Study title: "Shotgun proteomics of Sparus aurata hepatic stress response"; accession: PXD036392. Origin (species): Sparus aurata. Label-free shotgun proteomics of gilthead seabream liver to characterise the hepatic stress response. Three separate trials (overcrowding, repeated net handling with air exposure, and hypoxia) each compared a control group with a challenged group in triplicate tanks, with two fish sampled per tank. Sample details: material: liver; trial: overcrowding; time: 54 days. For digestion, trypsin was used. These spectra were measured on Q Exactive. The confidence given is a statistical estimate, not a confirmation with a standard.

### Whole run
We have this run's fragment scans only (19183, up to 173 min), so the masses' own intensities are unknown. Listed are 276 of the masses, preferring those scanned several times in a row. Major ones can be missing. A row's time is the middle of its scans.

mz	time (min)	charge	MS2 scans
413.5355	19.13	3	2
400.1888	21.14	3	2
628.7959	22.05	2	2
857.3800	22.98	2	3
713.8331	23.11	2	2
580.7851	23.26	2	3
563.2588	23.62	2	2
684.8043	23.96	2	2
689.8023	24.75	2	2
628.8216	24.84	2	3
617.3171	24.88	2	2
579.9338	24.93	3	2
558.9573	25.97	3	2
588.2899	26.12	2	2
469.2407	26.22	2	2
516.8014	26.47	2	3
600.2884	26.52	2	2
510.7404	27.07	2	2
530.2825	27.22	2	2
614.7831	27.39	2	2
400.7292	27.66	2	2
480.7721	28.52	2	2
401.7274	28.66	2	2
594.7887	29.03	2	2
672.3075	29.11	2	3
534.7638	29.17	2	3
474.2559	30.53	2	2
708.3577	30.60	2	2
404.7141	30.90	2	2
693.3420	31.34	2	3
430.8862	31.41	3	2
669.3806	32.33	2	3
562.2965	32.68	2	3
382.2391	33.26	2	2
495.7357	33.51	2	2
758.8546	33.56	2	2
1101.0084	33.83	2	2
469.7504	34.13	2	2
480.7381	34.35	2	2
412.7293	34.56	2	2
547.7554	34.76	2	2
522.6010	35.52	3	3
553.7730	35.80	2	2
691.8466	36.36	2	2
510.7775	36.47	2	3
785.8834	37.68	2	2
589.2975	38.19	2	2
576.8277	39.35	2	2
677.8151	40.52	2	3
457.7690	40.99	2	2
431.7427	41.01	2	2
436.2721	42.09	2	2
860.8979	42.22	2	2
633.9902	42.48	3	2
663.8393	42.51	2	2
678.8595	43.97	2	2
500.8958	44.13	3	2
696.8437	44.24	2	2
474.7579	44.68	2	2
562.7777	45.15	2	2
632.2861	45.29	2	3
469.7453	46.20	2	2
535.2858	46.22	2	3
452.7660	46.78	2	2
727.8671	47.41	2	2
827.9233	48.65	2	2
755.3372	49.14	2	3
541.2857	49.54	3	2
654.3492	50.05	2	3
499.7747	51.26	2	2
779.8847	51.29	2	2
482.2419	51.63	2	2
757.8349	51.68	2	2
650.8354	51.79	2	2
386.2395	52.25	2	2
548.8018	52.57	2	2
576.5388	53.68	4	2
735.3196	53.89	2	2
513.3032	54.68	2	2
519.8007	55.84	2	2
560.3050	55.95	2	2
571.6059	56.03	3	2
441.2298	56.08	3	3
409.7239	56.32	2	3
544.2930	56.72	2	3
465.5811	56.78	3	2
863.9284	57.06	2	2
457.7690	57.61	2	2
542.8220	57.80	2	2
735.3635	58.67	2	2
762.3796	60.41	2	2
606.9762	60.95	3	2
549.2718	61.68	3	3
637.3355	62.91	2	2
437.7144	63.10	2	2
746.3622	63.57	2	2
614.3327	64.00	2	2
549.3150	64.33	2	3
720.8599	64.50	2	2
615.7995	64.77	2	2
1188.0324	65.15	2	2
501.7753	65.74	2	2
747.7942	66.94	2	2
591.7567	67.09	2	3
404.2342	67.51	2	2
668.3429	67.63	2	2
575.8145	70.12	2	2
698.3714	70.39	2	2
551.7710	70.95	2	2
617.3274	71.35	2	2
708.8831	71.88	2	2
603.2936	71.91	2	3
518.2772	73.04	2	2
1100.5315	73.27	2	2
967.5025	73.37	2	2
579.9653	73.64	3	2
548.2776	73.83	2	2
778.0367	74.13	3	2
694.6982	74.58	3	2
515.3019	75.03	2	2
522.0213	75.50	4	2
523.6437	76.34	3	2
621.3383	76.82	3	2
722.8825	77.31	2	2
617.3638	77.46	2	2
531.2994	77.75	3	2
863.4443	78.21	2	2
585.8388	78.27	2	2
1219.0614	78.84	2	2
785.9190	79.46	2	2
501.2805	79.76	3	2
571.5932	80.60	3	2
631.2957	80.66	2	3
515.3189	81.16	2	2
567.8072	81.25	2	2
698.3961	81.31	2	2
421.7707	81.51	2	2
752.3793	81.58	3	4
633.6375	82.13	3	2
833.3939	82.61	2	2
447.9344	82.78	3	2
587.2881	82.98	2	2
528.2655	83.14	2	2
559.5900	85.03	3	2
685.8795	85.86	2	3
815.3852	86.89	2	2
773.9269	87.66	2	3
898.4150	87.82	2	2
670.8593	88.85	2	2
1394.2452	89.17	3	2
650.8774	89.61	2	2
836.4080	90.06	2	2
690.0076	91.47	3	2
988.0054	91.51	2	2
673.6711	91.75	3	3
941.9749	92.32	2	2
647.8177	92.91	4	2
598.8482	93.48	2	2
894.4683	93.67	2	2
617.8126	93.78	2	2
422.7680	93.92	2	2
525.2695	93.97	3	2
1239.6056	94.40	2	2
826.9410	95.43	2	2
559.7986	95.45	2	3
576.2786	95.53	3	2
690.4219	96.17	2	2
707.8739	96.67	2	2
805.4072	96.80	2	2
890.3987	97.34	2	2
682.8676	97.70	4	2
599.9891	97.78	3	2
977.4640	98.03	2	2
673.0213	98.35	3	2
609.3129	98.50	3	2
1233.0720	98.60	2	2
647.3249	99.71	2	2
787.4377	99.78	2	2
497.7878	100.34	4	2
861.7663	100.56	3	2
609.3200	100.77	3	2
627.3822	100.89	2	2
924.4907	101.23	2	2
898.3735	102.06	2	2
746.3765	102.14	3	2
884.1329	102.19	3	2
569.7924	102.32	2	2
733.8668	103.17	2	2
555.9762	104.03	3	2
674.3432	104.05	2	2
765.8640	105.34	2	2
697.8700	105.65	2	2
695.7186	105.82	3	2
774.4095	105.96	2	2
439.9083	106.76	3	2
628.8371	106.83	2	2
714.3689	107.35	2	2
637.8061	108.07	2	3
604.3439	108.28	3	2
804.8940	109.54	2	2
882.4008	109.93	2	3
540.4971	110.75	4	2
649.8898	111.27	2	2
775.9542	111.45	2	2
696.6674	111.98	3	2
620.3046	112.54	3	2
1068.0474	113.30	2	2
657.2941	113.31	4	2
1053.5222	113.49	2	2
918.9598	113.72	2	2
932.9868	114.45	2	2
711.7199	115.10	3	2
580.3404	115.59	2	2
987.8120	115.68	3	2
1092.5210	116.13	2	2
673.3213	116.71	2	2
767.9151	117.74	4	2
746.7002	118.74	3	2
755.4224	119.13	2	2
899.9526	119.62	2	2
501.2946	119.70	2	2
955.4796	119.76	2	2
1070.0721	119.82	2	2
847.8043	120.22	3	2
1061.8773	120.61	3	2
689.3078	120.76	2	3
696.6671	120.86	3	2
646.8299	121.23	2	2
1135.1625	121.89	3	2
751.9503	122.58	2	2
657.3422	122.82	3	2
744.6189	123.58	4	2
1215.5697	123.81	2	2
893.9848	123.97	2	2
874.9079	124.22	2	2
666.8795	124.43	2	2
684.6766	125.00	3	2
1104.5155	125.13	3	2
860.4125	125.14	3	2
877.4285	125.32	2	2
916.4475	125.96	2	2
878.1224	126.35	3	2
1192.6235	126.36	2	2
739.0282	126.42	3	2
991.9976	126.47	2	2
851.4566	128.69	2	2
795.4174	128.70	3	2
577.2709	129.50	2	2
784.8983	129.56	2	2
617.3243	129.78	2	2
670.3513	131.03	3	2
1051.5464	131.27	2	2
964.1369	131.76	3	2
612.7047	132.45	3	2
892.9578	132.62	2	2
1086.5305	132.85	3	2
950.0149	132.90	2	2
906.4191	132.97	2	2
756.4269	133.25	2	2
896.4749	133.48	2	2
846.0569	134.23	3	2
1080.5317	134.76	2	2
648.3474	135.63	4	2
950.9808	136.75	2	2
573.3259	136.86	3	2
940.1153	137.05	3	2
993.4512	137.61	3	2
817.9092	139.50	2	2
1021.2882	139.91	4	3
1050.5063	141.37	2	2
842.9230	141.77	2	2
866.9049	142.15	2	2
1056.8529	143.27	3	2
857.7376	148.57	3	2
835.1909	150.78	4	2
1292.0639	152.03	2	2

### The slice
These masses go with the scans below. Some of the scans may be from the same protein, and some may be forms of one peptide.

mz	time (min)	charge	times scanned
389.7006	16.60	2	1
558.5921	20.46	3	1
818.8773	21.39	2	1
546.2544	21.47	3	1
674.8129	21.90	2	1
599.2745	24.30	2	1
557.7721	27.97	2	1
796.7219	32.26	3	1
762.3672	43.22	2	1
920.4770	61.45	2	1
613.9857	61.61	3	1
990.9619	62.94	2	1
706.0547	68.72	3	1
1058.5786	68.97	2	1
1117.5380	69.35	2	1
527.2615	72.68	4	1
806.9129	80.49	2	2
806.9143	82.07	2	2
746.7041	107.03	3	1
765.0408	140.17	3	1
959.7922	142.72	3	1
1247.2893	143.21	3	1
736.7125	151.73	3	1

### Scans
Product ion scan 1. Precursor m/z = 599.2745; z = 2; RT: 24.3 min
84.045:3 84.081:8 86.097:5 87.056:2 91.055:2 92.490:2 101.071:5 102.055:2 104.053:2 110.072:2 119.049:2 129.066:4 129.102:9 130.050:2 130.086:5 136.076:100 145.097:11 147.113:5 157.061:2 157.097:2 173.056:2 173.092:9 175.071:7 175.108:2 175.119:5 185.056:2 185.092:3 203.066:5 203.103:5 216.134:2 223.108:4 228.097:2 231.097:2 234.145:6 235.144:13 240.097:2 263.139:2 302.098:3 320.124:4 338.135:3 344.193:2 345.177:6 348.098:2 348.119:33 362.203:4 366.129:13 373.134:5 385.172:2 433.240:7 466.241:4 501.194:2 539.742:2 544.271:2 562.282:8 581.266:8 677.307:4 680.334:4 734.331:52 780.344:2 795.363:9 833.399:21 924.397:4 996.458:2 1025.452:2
Fragment matches:
175.119  y1 +R
466.241  y3 +YQ
581.266  y4 +D
680.334  y5 +V
795.363  y6 +D
924.397  y7 +E
1025.452  y8 +T
173.092  b2 +TA
539.742  y9-H2O(2+)
385.172  b4-H2O
145.097  a2
84.045  E-H2O immonium
101.071  Q immonium
102.055  E immonium
136.076  Y immonium
Likeliest peptide: TATEDVDYQR
Estimated confidence: probable
Protein: 4-hydroxy-2-oxoglutarate aldolase, mitochondrial (HOGA1, A0A671WT36)

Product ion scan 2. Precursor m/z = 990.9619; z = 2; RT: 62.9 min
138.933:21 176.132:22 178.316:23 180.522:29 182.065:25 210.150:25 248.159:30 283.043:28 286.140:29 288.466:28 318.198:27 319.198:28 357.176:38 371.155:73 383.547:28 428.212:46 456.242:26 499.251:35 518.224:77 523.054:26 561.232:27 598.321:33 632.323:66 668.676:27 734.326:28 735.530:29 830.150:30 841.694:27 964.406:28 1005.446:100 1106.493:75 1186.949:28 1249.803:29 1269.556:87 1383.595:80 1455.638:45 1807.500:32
Fragment matches:
248.159  y2 +TK
319.198  y3 +A
632.323  y6 +PDT
1005.446  y10
1106.493  y11 +T
1269.556  y12 +Y
1383.595  y13 +N
456.242  b5
598.321  b7 +AA
286.140  DLG internal
357.176  DLGA internal
Likeliest peptide: VDLGAAANYTGDNSPDTATK
Estimated confidence: probable
Protein: Clathrin interactor 1a (clint1a, A0A671Z374)

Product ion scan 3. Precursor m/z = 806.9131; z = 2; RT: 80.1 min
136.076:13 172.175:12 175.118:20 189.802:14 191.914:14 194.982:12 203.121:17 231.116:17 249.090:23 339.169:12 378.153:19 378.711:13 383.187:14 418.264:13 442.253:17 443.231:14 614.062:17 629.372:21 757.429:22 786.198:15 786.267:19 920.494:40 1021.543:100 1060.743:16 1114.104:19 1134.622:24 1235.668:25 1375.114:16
Fragment matches:
175.118  y1 +R
629.372  y6
757.429  y7 +Q
920.494  y8 +Y
1021.543  y9 +T
1134.622  y10 +L
1235.668  y11 +T
231.116  b2 +MV
378.153  b3 +M(+15.99)
203.121  a2
249.090  M(+15.99)T internal
136.076  Y immonium
Likeliest peptide: MVM(+15.99)TLTYQGVQAVR
Estimated confidence: secure
Protein: Cellular retinoic acid-binding protein 1 (FABP7, A0A671TSV1)

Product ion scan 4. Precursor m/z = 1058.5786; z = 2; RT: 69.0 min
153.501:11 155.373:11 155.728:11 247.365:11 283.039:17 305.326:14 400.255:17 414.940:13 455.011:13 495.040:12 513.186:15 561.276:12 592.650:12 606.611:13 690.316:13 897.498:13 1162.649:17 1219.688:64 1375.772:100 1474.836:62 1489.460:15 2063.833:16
Fragment matches:
400.255  y4
1162.649  y10
1219.688  y11 +G
1375.772  y13 +GV
1474.836  y14 +V
Likeliest peptide: VNNNSLVGVGYTQTLRPGVK
Estimated confidence: probable
Protein: Non-selective voltage-gated ion channel VDAC2 (VDAC2, A0A671X7H7)

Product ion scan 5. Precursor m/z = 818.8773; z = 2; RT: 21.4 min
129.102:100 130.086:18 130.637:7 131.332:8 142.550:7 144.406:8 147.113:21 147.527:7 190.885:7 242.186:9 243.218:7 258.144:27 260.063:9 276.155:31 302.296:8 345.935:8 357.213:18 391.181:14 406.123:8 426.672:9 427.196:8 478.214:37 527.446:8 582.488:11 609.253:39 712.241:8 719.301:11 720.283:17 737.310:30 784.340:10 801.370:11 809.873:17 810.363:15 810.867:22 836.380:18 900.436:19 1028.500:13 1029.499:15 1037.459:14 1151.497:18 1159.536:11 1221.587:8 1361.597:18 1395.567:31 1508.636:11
Fragment matches:
147.113  y1 +K
276.155  y2 +E
391.181  y3 +D
478.214  y4 +S
609.253  y5 +M
737.310  y6 +Q
836.380  y7 +V
1037.459  y9 +SN
1151.497  y10 +N
1395.567  y12 +DE
1508.636  y13 +L
242.186  b2 +KL
357.213  b3 +D
801.370  b7
900.436  b8 +V
1028.500  b9 +Q
1159.536  b10 +M
1361.597  b12 +SD
129.102  y1-H2O
130.086  y1-NH3
258.144  y2-H2O
719.301  y6-H2O
720.283  y6-NH3
784.340  b7-NH3
809.873  precursor-H2O(2+)
810.363  precursor-NH3(2+)
810.867  precursor-NH3(2+)+i
1029.499  b9+i
Likeliest peptide: KLDENSNVQMSDEK
Estimated confidence: secure
Protein: Cytochrome P450 1A1 (cyp1a1, O42457)

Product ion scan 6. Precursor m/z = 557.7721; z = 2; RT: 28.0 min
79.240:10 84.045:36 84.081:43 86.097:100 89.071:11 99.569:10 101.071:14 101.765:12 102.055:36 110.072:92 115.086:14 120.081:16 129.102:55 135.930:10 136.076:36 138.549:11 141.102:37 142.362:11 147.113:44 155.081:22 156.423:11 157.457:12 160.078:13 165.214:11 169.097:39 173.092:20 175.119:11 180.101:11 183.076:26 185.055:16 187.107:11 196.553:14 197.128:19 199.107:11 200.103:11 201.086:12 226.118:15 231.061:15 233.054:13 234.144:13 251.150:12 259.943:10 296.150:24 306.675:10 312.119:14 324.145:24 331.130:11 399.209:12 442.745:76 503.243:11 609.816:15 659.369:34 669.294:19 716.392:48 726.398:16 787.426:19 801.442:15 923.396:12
Fragment matches:
147.113  y1 +K
234.144  y2 +S
659.369  y7
716.392  y8 +G
787.426  y9 +A
442.745  y10(2+) +P
231.061  b2 +DD
129.102  y1-H2O
226.118  PAG internal
84.081  K-NH3 immonium
86.097  L/I immonium
Likeliest peptide: DDPAGPAGSISK
Estimated confidence: secure
Protein: Ubiquitin carboxyl-terminal hydrolase (MINDY1, A0A671UN52)

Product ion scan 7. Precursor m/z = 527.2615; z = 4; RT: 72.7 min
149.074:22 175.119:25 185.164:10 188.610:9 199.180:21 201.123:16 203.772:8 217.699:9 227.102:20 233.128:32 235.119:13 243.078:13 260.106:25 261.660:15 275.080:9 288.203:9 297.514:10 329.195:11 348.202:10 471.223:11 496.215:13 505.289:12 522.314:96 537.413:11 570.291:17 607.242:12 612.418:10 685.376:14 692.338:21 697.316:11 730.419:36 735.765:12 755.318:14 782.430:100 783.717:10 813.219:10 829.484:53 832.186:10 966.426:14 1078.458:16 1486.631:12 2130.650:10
Fragment matches:
175.119  y1 +R
288.203  y2 +L
522.314  y4 +PH
261.660  y4(2+)
685.376  y5 +Y
782.430  y6 +P
260.106  b2 +MQ
755.318  b7
1078.458  b10 +PPE
505.289  y4-NH3
243.078  b2-NH3
227.102  EP internal
235.119  PH internal
348.202  PHL internal
471.223  PPEF internal
570.291  PPEFV internal
Likeliest peptide: MQAASHEPPEFVPYPHLR
Estimated confidence: probable
Protein: Cytochrome c oxidase subunit (COX6a2, A0A0F6MX59)

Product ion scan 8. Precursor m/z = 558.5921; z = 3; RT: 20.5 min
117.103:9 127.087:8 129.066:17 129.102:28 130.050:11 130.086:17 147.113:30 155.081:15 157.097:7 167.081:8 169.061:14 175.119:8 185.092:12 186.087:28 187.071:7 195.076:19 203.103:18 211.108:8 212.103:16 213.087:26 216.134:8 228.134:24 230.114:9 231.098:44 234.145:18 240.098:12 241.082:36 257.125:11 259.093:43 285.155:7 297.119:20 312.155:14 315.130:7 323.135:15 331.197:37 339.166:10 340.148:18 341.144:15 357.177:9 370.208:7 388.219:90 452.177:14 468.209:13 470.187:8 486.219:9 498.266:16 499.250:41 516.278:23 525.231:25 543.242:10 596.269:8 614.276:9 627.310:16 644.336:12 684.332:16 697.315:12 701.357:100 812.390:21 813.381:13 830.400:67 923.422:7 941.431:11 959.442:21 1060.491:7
Fragment matches:
147.113  y1 +K
234.145  y2 +S
331.197  y3 +P
388.219  y4 +G
516.278  y5 +Q
644.336  y6 +Q
701.357  y7 +G
830.400  y8 +E
959.442  y9 +E
1060.491  y10 +T
259.093  b2 +EE
486.219  b4 +VQ
543.242  b5 +G
614.276  b6 +A
129.102  y1-H2O
130.086  y1-NH3
216.134  y2-H2O
157.097  y3-H2O(2+)
370.208  y4-H2O
498.266  y5-H2O
499.250  y5-NH3
627.310  y6-NH3
684.332  y7-NH3
812.390  y8-H2O
941.431  y9-H2O
241.082  b2-H2O
340.148  b3-H2O
468.209  b4-H2O
525.231  b5-H2O
596.269  b6-H2O
697.315  b7-H2O
231.098  a2
127.087  GP-CO internal
129.066  GA internal
155.081  GP internal
167.081  PS-H2O internal
169.061  EG-H2O internal
185.092  PS internal
186.087  QG internal
187.071  EG internal
212.103  GAT-H2O internal
228.134  VQ internal
230.114  GAT internal
257.125  QQ internal
285.155  VQG internal
297.119  EGQ-H2O internal
315.130  EGQ internal
339.166  EVQ-H2O internal
357.177  EVQ internal
Likeliest peptide: EEVQGATEEGQQGPSK
Estimated confidence: secure
Protein: Aspartate--tRNA ligase, cytoplasmic (DARS1, A0A671XKG4)

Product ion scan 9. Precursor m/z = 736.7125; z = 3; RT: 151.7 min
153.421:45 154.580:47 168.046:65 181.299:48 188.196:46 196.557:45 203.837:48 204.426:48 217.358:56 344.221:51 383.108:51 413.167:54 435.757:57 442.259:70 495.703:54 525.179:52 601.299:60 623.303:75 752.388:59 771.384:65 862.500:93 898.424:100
Fragment matches:
862.500  y8
413.167  b4
623.303  b6 +PI
898.424  b8 +FQ
Likeliest peptide: DPEAPIFQVADYGLVADLFK
Estimated confidence: uncertain
Protein: Electron transfer flavoprotein subunit alpha, mitochondrial (ETFA, A0A671XRW6), if the peptide is right

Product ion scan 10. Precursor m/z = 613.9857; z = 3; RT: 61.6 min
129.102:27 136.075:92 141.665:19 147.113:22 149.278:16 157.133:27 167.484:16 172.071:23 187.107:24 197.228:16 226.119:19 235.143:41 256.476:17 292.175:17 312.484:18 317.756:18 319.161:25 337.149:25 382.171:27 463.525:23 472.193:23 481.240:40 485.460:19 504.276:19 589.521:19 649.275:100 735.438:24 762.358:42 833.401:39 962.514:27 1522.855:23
Fragment matches:
147.113  y1 +K
319.161  y3 +GD
649.275  y6 +SQD
762.358  y7 +I
833.401  y8 +A
382.171  b4
481.240  b5 +V
504.276  b10(2+)
129.102  y1-H2O
Likeliest peptide: (-17.03)-QVGNVTKPTVAISQDGDK
Estimated confidence: probable
Protein: Cellular retinoic acid-binding protein 1 (FABP7, A0A671TSV1)

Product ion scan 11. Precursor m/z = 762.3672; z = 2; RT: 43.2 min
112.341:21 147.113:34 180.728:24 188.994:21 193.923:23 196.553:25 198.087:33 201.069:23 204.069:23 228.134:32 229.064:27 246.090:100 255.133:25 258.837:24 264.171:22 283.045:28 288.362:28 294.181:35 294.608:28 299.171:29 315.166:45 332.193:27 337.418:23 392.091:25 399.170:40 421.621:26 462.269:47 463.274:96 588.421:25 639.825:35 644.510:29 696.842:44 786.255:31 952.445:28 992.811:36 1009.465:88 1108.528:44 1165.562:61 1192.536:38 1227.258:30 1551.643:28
Fragment matches:
147.113  y1 +K
332.193  y3 +QG
952.445  y8
1009.465  y9 +G
1108.528  y10 +V
1165.562  y11 +G
639.825  y12(2+) +L
696.842  y13(2+) +N
246.090  b2 +MN
1192.536  b11
315.166  y3-NH3
229.064  b2-NH3
399.170  b4-NH3
228.134  NL internal
Likeliest peptide: MNLGVGAYRDDQGK
Estimated confidence: secure
Protein: Aspartate aminotransferase (GOT2, A0A671UCE4)

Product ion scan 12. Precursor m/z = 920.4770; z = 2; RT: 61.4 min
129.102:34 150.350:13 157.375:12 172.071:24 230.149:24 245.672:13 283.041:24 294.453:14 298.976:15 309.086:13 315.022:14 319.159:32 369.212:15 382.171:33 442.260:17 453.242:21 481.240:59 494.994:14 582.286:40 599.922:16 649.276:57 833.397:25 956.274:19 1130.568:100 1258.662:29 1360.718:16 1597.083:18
Same neutral mass as scan 10, in a different charge state and at about the same time. The peaks in common include that scan's b4, b5, y3, y6 and y8.
Fragment matches:
319.159  y3 +GDK
649.276  y6 +SQD
833.397  y8 +AI
1130.568  y11 +PTV
1258.662  y12 +K
382.171  b4
481.240  b5 +V
582.286  b6 +T
129.102  y1-H2O
453.242  a5
172.071  GN internal
230.149  TK internal
369.212  PTVA internal
Likeliest peptide: (-17.03)-QVGNVTKPTVAISQDGDK
Estimated confidence: probable
Protein: Cellular retinoic acid-binding protein 1 (FABP7, A0A671TSV1)

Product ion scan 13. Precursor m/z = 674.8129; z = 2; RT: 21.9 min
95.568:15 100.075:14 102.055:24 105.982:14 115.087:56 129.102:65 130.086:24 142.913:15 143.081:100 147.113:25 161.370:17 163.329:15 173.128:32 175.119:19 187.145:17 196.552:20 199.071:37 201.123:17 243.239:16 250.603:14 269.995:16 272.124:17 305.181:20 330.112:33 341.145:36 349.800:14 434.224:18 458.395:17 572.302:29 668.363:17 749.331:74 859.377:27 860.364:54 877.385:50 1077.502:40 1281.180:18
Fragment matches:
147.113  y1 +K
305.181  y3 +SA
434.224  y4 +E
749.331  y7 +AED
877.385  y8 +Q
1077.502  y10 +SI
143.081  b2 +AA
272.124  b3 +E
129.102  y1-H2O
130.086  y1-NH3
201.123  y2-NH3
859.377  y8-H2O
860.364  y8-NH3
341.145  b4-H2O
115.087  a2
102.055  E immonium
Likeliest peptide: AAESIQAEDESAK
Estimated confidence: secure
Protein: E3 ubiquitin-protein transferase MAEA (MAEA, A0A671Y6Y3)

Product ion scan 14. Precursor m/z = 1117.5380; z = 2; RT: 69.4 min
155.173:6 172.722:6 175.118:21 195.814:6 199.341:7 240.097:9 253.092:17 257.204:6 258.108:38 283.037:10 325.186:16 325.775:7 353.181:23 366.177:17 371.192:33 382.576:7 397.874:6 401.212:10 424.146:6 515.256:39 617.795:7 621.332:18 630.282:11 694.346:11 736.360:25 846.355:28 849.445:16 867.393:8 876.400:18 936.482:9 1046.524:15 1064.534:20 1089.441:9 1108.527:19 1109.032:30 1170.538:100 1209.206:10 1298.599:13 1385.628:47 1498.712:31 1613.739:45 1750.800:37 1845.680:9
Fragment matches:
175.118  y1 +R
401.212  y3 +PE
515.256  y4 +N
630.282  y5 +D
846.355  y7 +SE
1170.538  y10 +PNI
1298.599  y11 +Q
1385.628  y12 +S
1498.712  y13 +L
1613.739  y14 +D
1750.800  y15 +H
258.108  b2 +EQ
371.192  b3 +I
621.332  b5 +IH
736.360  b6 +D
849.445  b7 +L
936.482  b8 +S
1064.534  b9 +Q
867.393  y15-NH3(2+)
240.097  b2-H2O
353.181  b3-H2O
1046.524  b9-H2O
1108.527  precursor-H2O(2+)
1109.032  precursor-NH3(2+)
253.092  HD internal
325.186  PNI internal
366.177  IHD internal
Likeliest peptide: EQIIHDLSQPNISEDNPER
Estimated confidence: secure
Protein: UDP-glucose 6-dehydrogenase (UGDH, A0A671TG73)

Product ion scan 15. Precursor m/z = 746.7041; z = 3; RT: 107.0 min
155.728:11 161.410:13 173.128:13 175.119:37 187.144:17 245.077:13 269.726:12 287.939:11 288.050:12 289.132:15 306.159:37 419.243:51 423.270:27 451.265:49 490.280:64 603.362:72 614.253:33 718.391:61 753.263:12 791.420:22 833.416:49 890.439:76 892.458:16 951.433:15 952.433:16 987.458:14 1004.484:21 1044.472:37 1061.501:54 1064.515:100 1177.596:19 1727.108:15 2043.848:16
Fragment matches:
175.119  y1 +R
306.159  y2 +M
419.243  y3 +I
490.280  y4 +A
603.362  y5 +I
718.391  y6 +D
833.416  y7 +N(+0.98)
890.439  y8 +G
1004.484  y9 +N
1061.501  y10 +G
451.265  b4
791.420  b7 +PGW
892.458  b8 +T
1064.515  b10 +GD
1177.596  b11 +L
289.132  y2-NH3
987.458  y9-NH3
1044.472  y10-NH3
187.144  a2
423.270  a4
614.253  PGWTGD internal
Likeliest peptide: ITVHPGWTGDLGNGN(+0.98)DIAIMR
Estimated confidence: secure
Protein: Elastase-1-like (LOC115570425, A0A671XNM8)

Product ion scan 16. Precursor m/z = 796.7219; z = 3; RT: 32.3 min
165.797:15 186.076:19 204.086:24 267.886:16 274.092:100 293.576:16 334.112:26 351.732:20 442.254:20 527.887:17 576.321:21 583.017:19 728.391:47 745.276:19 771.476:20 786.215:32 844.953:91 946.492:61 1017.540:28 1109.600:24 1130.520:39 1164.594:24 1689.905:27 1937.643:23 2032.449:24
Fragment matches:
946.492  y7
1017.540  y8 +A
1164.594  y9 +M(+15.99)
Likeliest peptide: GIFNC(+57.02)DSFLGLM(+15.99)ALYHERTK
Estimated confidence: uncertain
Protein: Calmodulin like 6 (CALML6, A0A671WDN9), if the peptide is right

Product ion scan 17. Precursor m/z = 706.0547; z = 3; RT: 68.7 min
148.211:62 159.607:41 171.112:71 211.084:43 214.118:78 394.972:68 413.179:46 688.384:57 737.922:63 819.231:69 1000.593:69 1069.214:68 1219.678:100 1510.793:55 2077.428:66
Fragment matches:
1219.678  y11
688.384  y13(2+) +GV
737.922  y14(2+) +V
214.118  b2 +VN
Likeliest peptide: VNNNSLVGVGYTQTLRPGVK
Estimated confidence: uncertain
Protein: Non-selective voltage-gated ion channel VDAC2 (VDAC2, A0A671X7H7), if the peptide is right

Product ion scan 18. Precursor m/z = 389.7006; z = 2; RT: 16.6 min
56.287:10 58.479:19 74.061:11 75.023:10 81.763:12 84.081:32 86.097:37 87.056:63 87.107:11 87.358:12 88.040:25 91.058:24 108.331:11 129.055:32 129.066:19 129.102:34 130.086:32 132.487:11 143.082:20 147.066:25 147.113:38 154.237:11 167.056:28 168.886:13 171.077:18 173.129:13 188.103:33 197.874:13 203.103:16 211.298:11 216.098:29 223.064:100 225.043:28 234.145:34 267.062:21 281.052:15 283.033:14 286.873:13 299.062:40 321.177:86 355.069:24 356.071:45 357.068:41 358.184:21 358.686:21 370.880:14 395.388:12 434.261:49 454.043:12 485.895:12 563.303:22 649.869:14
Fragment matches:
147.113  y1 +K
234.145  y2 +S
321.177  y3 +S
434.261  y4 +I
563.303  y5 +E
216.098  b2 +NT
129.102  y1-H2O
130.086  y1-NH3
87.056  a1
188.103  a2
74.061  T immonium
84.081  K-NH3 immonium
86.097  L/I immonium
Likeliest peptide: NTEISSK
Estimated confidence: probable
Protein: Cellular retinoic acid-binding protein 1 (FABP7, A0A671TSV1)

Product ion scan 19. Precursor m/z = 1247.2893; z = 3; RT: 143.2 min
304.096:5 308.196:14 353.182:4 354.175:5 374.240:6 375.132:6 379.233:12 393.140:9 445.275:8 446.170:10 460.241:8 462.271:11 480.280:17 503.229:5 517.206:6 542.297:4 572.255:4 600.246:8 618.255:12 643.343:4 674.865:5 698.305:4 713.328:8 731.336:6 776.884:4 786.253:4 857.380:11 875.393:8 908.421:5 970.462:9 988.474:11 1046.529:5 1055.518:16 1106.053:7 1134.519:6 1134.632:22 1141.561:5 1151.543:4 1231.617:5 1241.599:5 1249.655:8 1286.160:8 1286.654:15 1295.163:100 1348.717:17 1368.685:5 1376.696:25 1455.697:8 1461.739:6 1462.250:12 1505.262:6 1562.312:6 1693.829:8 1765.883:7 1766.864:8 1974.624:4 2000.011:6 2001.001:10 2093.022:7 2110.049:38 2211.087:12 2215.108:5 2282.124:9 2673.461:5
Fragment matches:
374.240  y3 +NLK
445.275  y4 +A
1134.632  y9
1249.655  y10 +D
1348.717  y11 +V
674.865  y11(2+)
1693.829  y14 +TED
2110.049  y18
1055.518  y18(2+)
2211.087  y19 +T
1106.053  y19(2+)
2282.124  y20 +A
1141.561  y20(2+)
1295.163  y23(2+) +PPI
1376.696  y24(2+) +Y
1461.739  y26(2+) +GI
1505.262  y27(2+) +S
503.229  b6
618.255  b7 +D
731.336  b8 +L
875.393  b10 +SG
988.474  b11 +I
1151.543  b12 +Y
2093.022  y18-NH3
1046.529  y18-H2O(2+)
1286.160  y23-H2O(2+)
1286.654  y23-NH3(2+)
354.175  b5-H2O
600.246  b7-H2O
713.328  b8-H2O
857.380  b10-H2O
970.462  b11-H2O
1241.599  precursor-NH3(3+)
304.096  GMD internal
308.196  PPI internal
375.132  AGMD internal
379.233  PPIA internal
480.280  PPIAT internal
1462.250  y26(2+)+i
Likeliest peptide: TAAAGMDLSGIYPPIATPFTATEDVDYQRLEANLK
Estimated confidence: probable
Protein: 4-hydroxy-2-oxoglutarate aldolase, mitochondrial (HOGA1, A0A671WT36)

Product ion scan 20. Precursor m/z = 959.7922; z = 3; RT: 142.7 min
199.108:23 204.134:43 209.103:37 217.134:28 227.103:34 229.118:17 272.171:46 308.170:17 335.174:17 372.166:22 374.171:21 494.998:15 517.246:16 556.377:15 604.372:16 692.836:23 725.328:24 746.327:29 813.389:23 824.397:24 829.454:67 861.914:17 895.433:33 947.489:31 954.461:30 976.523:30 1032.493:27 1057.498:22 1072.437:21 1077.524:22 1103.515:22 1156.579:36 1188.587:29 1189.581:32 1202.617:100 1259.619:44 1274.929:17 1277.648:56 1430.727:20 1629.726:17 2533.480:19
Fragment matches:
204.134  y2 +GK
335.174  y3 +M
725.328  y6 +FEN
824.397  y7 +V
895.433  y8 +A
1032.493  y9 +H
1188.587  y11 +GV
1259.619  y12 +A
813.389  b7
1156.579  b10 +MLV
692.836  b12(2+) +NN
308.170  VHA internal
1189.581  y11+i
Likeliest peptide: EQNGRLDMLVNNAYAGVHAVFENMGK
Estimated confidence: probable
Protein: Dehydrogenase/reductase (SDR family) member 1 (DHRS1, A0A671XF69)

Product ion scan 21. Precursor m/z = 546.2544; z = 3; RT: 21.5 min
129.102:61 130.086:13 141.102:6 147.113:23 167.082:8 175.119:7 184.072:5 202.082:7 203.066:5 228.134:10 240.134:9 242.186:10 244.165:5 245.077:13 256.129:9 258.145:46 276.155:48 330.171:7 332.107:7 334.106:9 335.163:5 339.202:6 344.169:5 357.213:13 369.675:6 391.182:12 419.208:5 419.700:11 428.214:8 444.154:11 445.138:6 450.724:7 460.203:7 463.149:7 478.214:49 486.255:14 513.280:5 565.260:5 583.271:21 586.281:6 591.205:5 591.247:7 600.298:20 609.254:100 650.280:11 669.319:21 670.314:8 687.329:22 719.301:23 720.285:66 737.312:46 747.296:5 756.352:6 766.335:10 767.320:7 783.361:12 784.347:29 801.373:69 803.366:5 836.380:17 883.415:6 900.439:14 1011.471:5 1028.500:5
Same neutral mass as scan 5, in a different charge state and at about the same time. Shared peaks include scan 5's b9, y1, y2, y3, y4, y5, y6 and y7.
Fragment matches:
147.113  y1 +K
276.155  y2 +E
391.182  y3 +D
478.214  y4 +S
609.254  y5 +M
737.312  y6 +Q
836.380  y7 +V
242.186  b2 +KL
357.213  b3 +D
486.255  b4 +E
600.298  b5 +N
687.329  b6 +S
344.169  b6(2+)
801.373  b7 +N
900.439  b8 +V
450.724  b8(2+)
1028.500  b9 +Q
129.102  y1-H2O
130.086  y1-NH3
258.145  y2-H2O
460.203  y4-H2O
591.247  y5-H2O
719.301  y6-H2O
720.285  y6-NH3
339.202  b3-H2O
583.271  b5-NH3
669.319  b6-H2O
335.163  b6-H2O(2+)
783.361  b7-H2O
784.347  b7-NH3
883.415  b8-NH3
1011.471  b9-NH3
184.072  NS-H2O internal
202.082  NS internal
203.066  SD internal
228.134  VQ internal
245.077  DE internal
332.107  SDE internal
334.106  MSD internal
463.149  MSDE internal
Likeliest peptide: KLDENSNVQMSDEK
Estimated confidence: secure
Protein: Cytochrome P450 1A1 (cyp1a1, O42457)

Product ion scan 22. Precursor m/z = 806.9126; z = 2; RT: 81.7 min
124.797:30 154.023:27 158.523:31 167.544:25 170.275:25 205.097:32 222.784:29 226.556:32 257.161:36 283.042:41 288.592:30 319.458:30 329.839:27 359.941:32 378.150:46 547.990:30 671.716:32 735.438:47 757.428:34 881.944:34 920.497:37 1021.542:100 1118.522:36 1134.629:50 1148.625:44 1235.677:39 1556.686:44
Same precursor as scan 3, but 2 min later. Recurring here: scan 3's b3, y7, y8, y9, y10 and y11.
Fragment matches:
757.428  y7
920.497  y8 +Y
1021.542  y9 +T
1134.629  y10 +L
1235.677  y11 +T
378.150  b3 +MVM(+15.99)
257.161  y2-NH3
Likeliest peptide: MVM(+15.99)TLTYQGVQAVR
Estimated confidence: favoured
Alternatives: M(+15.99)VMTLTYQGVQAVR, outside chance
Localization is not certain.
Protein: Cellular retinoic acid-binding protein 1 (FABP7, A0A671TSV1)

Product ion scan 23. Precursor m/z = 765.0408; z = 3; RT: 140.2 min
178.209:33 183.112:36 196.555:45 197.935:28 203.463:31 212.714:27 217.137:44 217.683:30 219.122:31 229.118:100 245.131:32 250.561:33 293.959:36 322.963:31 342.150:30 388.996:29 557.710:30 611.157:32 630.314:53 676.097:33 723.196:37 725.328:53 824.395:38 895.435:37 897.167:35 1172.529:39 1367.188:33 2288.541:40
Against scan 20, this peptide measures about 584.25 Da lighter. The peaks in common include scan 20's y6, y7 and y8.
Fragment matches:
725.328  y6
824.395  y7 +V
895.435  y8 +A
630.314  y12(2+)
229.118  b2 +LD
342.150  b3-H2O
Likeliest peptide: LDMLVNNAYAGVHAVFENMGK
Estimated confidence: probable
Protein: Dehydrogenase/reductase (SDR family) member 1 (DHRS1, A0A671XF69)

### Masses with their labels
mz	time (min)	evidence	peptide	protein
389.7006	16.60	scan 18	NTEISSK	FABP7
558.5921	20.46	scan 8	EEVQGATEEGQQGPSK	DARS1
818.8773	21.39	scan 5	KLDENSNVQMSDEK	cyp1a1
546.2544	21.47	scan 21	KLDENSNVQMSDEK	cyp1a1
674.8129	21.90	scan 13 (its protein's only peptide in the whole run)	AAESIQAEDESAK	MAEA (rests on one peptide)
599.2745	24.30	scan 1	TATEDVDYQR	HOGA1
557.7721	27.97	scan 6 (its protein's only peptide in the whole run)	DDPAGPAGSISK	MINDY1 (rests on one peptide)
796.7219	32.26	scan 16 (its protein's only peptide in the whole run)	GIFNC(+57.02)DSFLGLM(+15.99)ALYHERTK (uncertain)	CALML6, if the peptide is right (rests on one peptide)
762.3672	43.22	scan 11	MNLGVGAYRDDQGK	GOT2
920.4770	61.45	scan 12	(-17.03)-QVGNVTKPTVAISQDGDK	FABP7
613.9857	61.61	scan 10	(-17.03)-QVGNVTKPTVAISQDGDK	FABP7
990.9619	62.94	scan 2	VDLGAAANYTGDNSPDTATK	clint1a
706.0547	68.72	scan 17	VNNNSLVGVGYTQTLRPGVK (uncertain)	VDAC2, if the peptide is right
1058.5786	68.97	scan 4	VNNNSLVGVGYTQTLRPGVK	VDAC2
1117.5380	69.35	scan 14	EQIIHDLSQPNISEDNPER	UGDH
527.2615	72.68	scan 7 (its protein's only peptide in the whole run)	MQAASHEPPEFVPYPHLR	COX6a2 (rests on one peptide)
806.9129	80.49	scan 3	MVM(+15.99)TLTYQGVQAVR	FABP7
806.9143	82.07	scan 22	MVM(+15.99)TLTYQGVQAVR (site uncertain)	FABP7
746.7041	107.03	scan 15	ITVHPGWTGDLGNGN(+0.98)DIAIMR	Elastase-1-like (A0A671XNM8)
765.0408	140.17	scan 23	LDMLVNNAYAGVHAVFENMGK	DHRS1
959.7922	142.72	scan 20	EQNGRLDMLVNNAYAGVHAVFENMGK	DHRS1
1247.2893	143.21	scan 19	TAAAGMDLSGIYPPIATPFTATEDVDYQRLEANLK	HOGA1
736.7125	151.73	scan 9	DPEAPIFQVADYGLVADLFK (uncertain)	ETFA, if the peptide is right

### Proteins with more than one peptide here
- Scans 1 and 19: 2 peptides of 4-hydroxy-2-oxoglutarate aldolase, mitochondrial (HOGA1, A0A671WT36). These scans cover residues 29-63 of its 328 residues.
- Scans 3, 10, 12, 18 and 22: 3 peptides of Cellular retinoic acid-binding protein 1 (FABP7, A0A671TSV1). These scans cover residues 32-49, 60-66 and 114-127 of its 132 residues.
- Scans 20 and 23: 2 peptides of Dehydrogenase/reductase (SDR family) member 1 (DHRS1, A0A671XF69). These scans cover residues 79-104 of its 310 residues.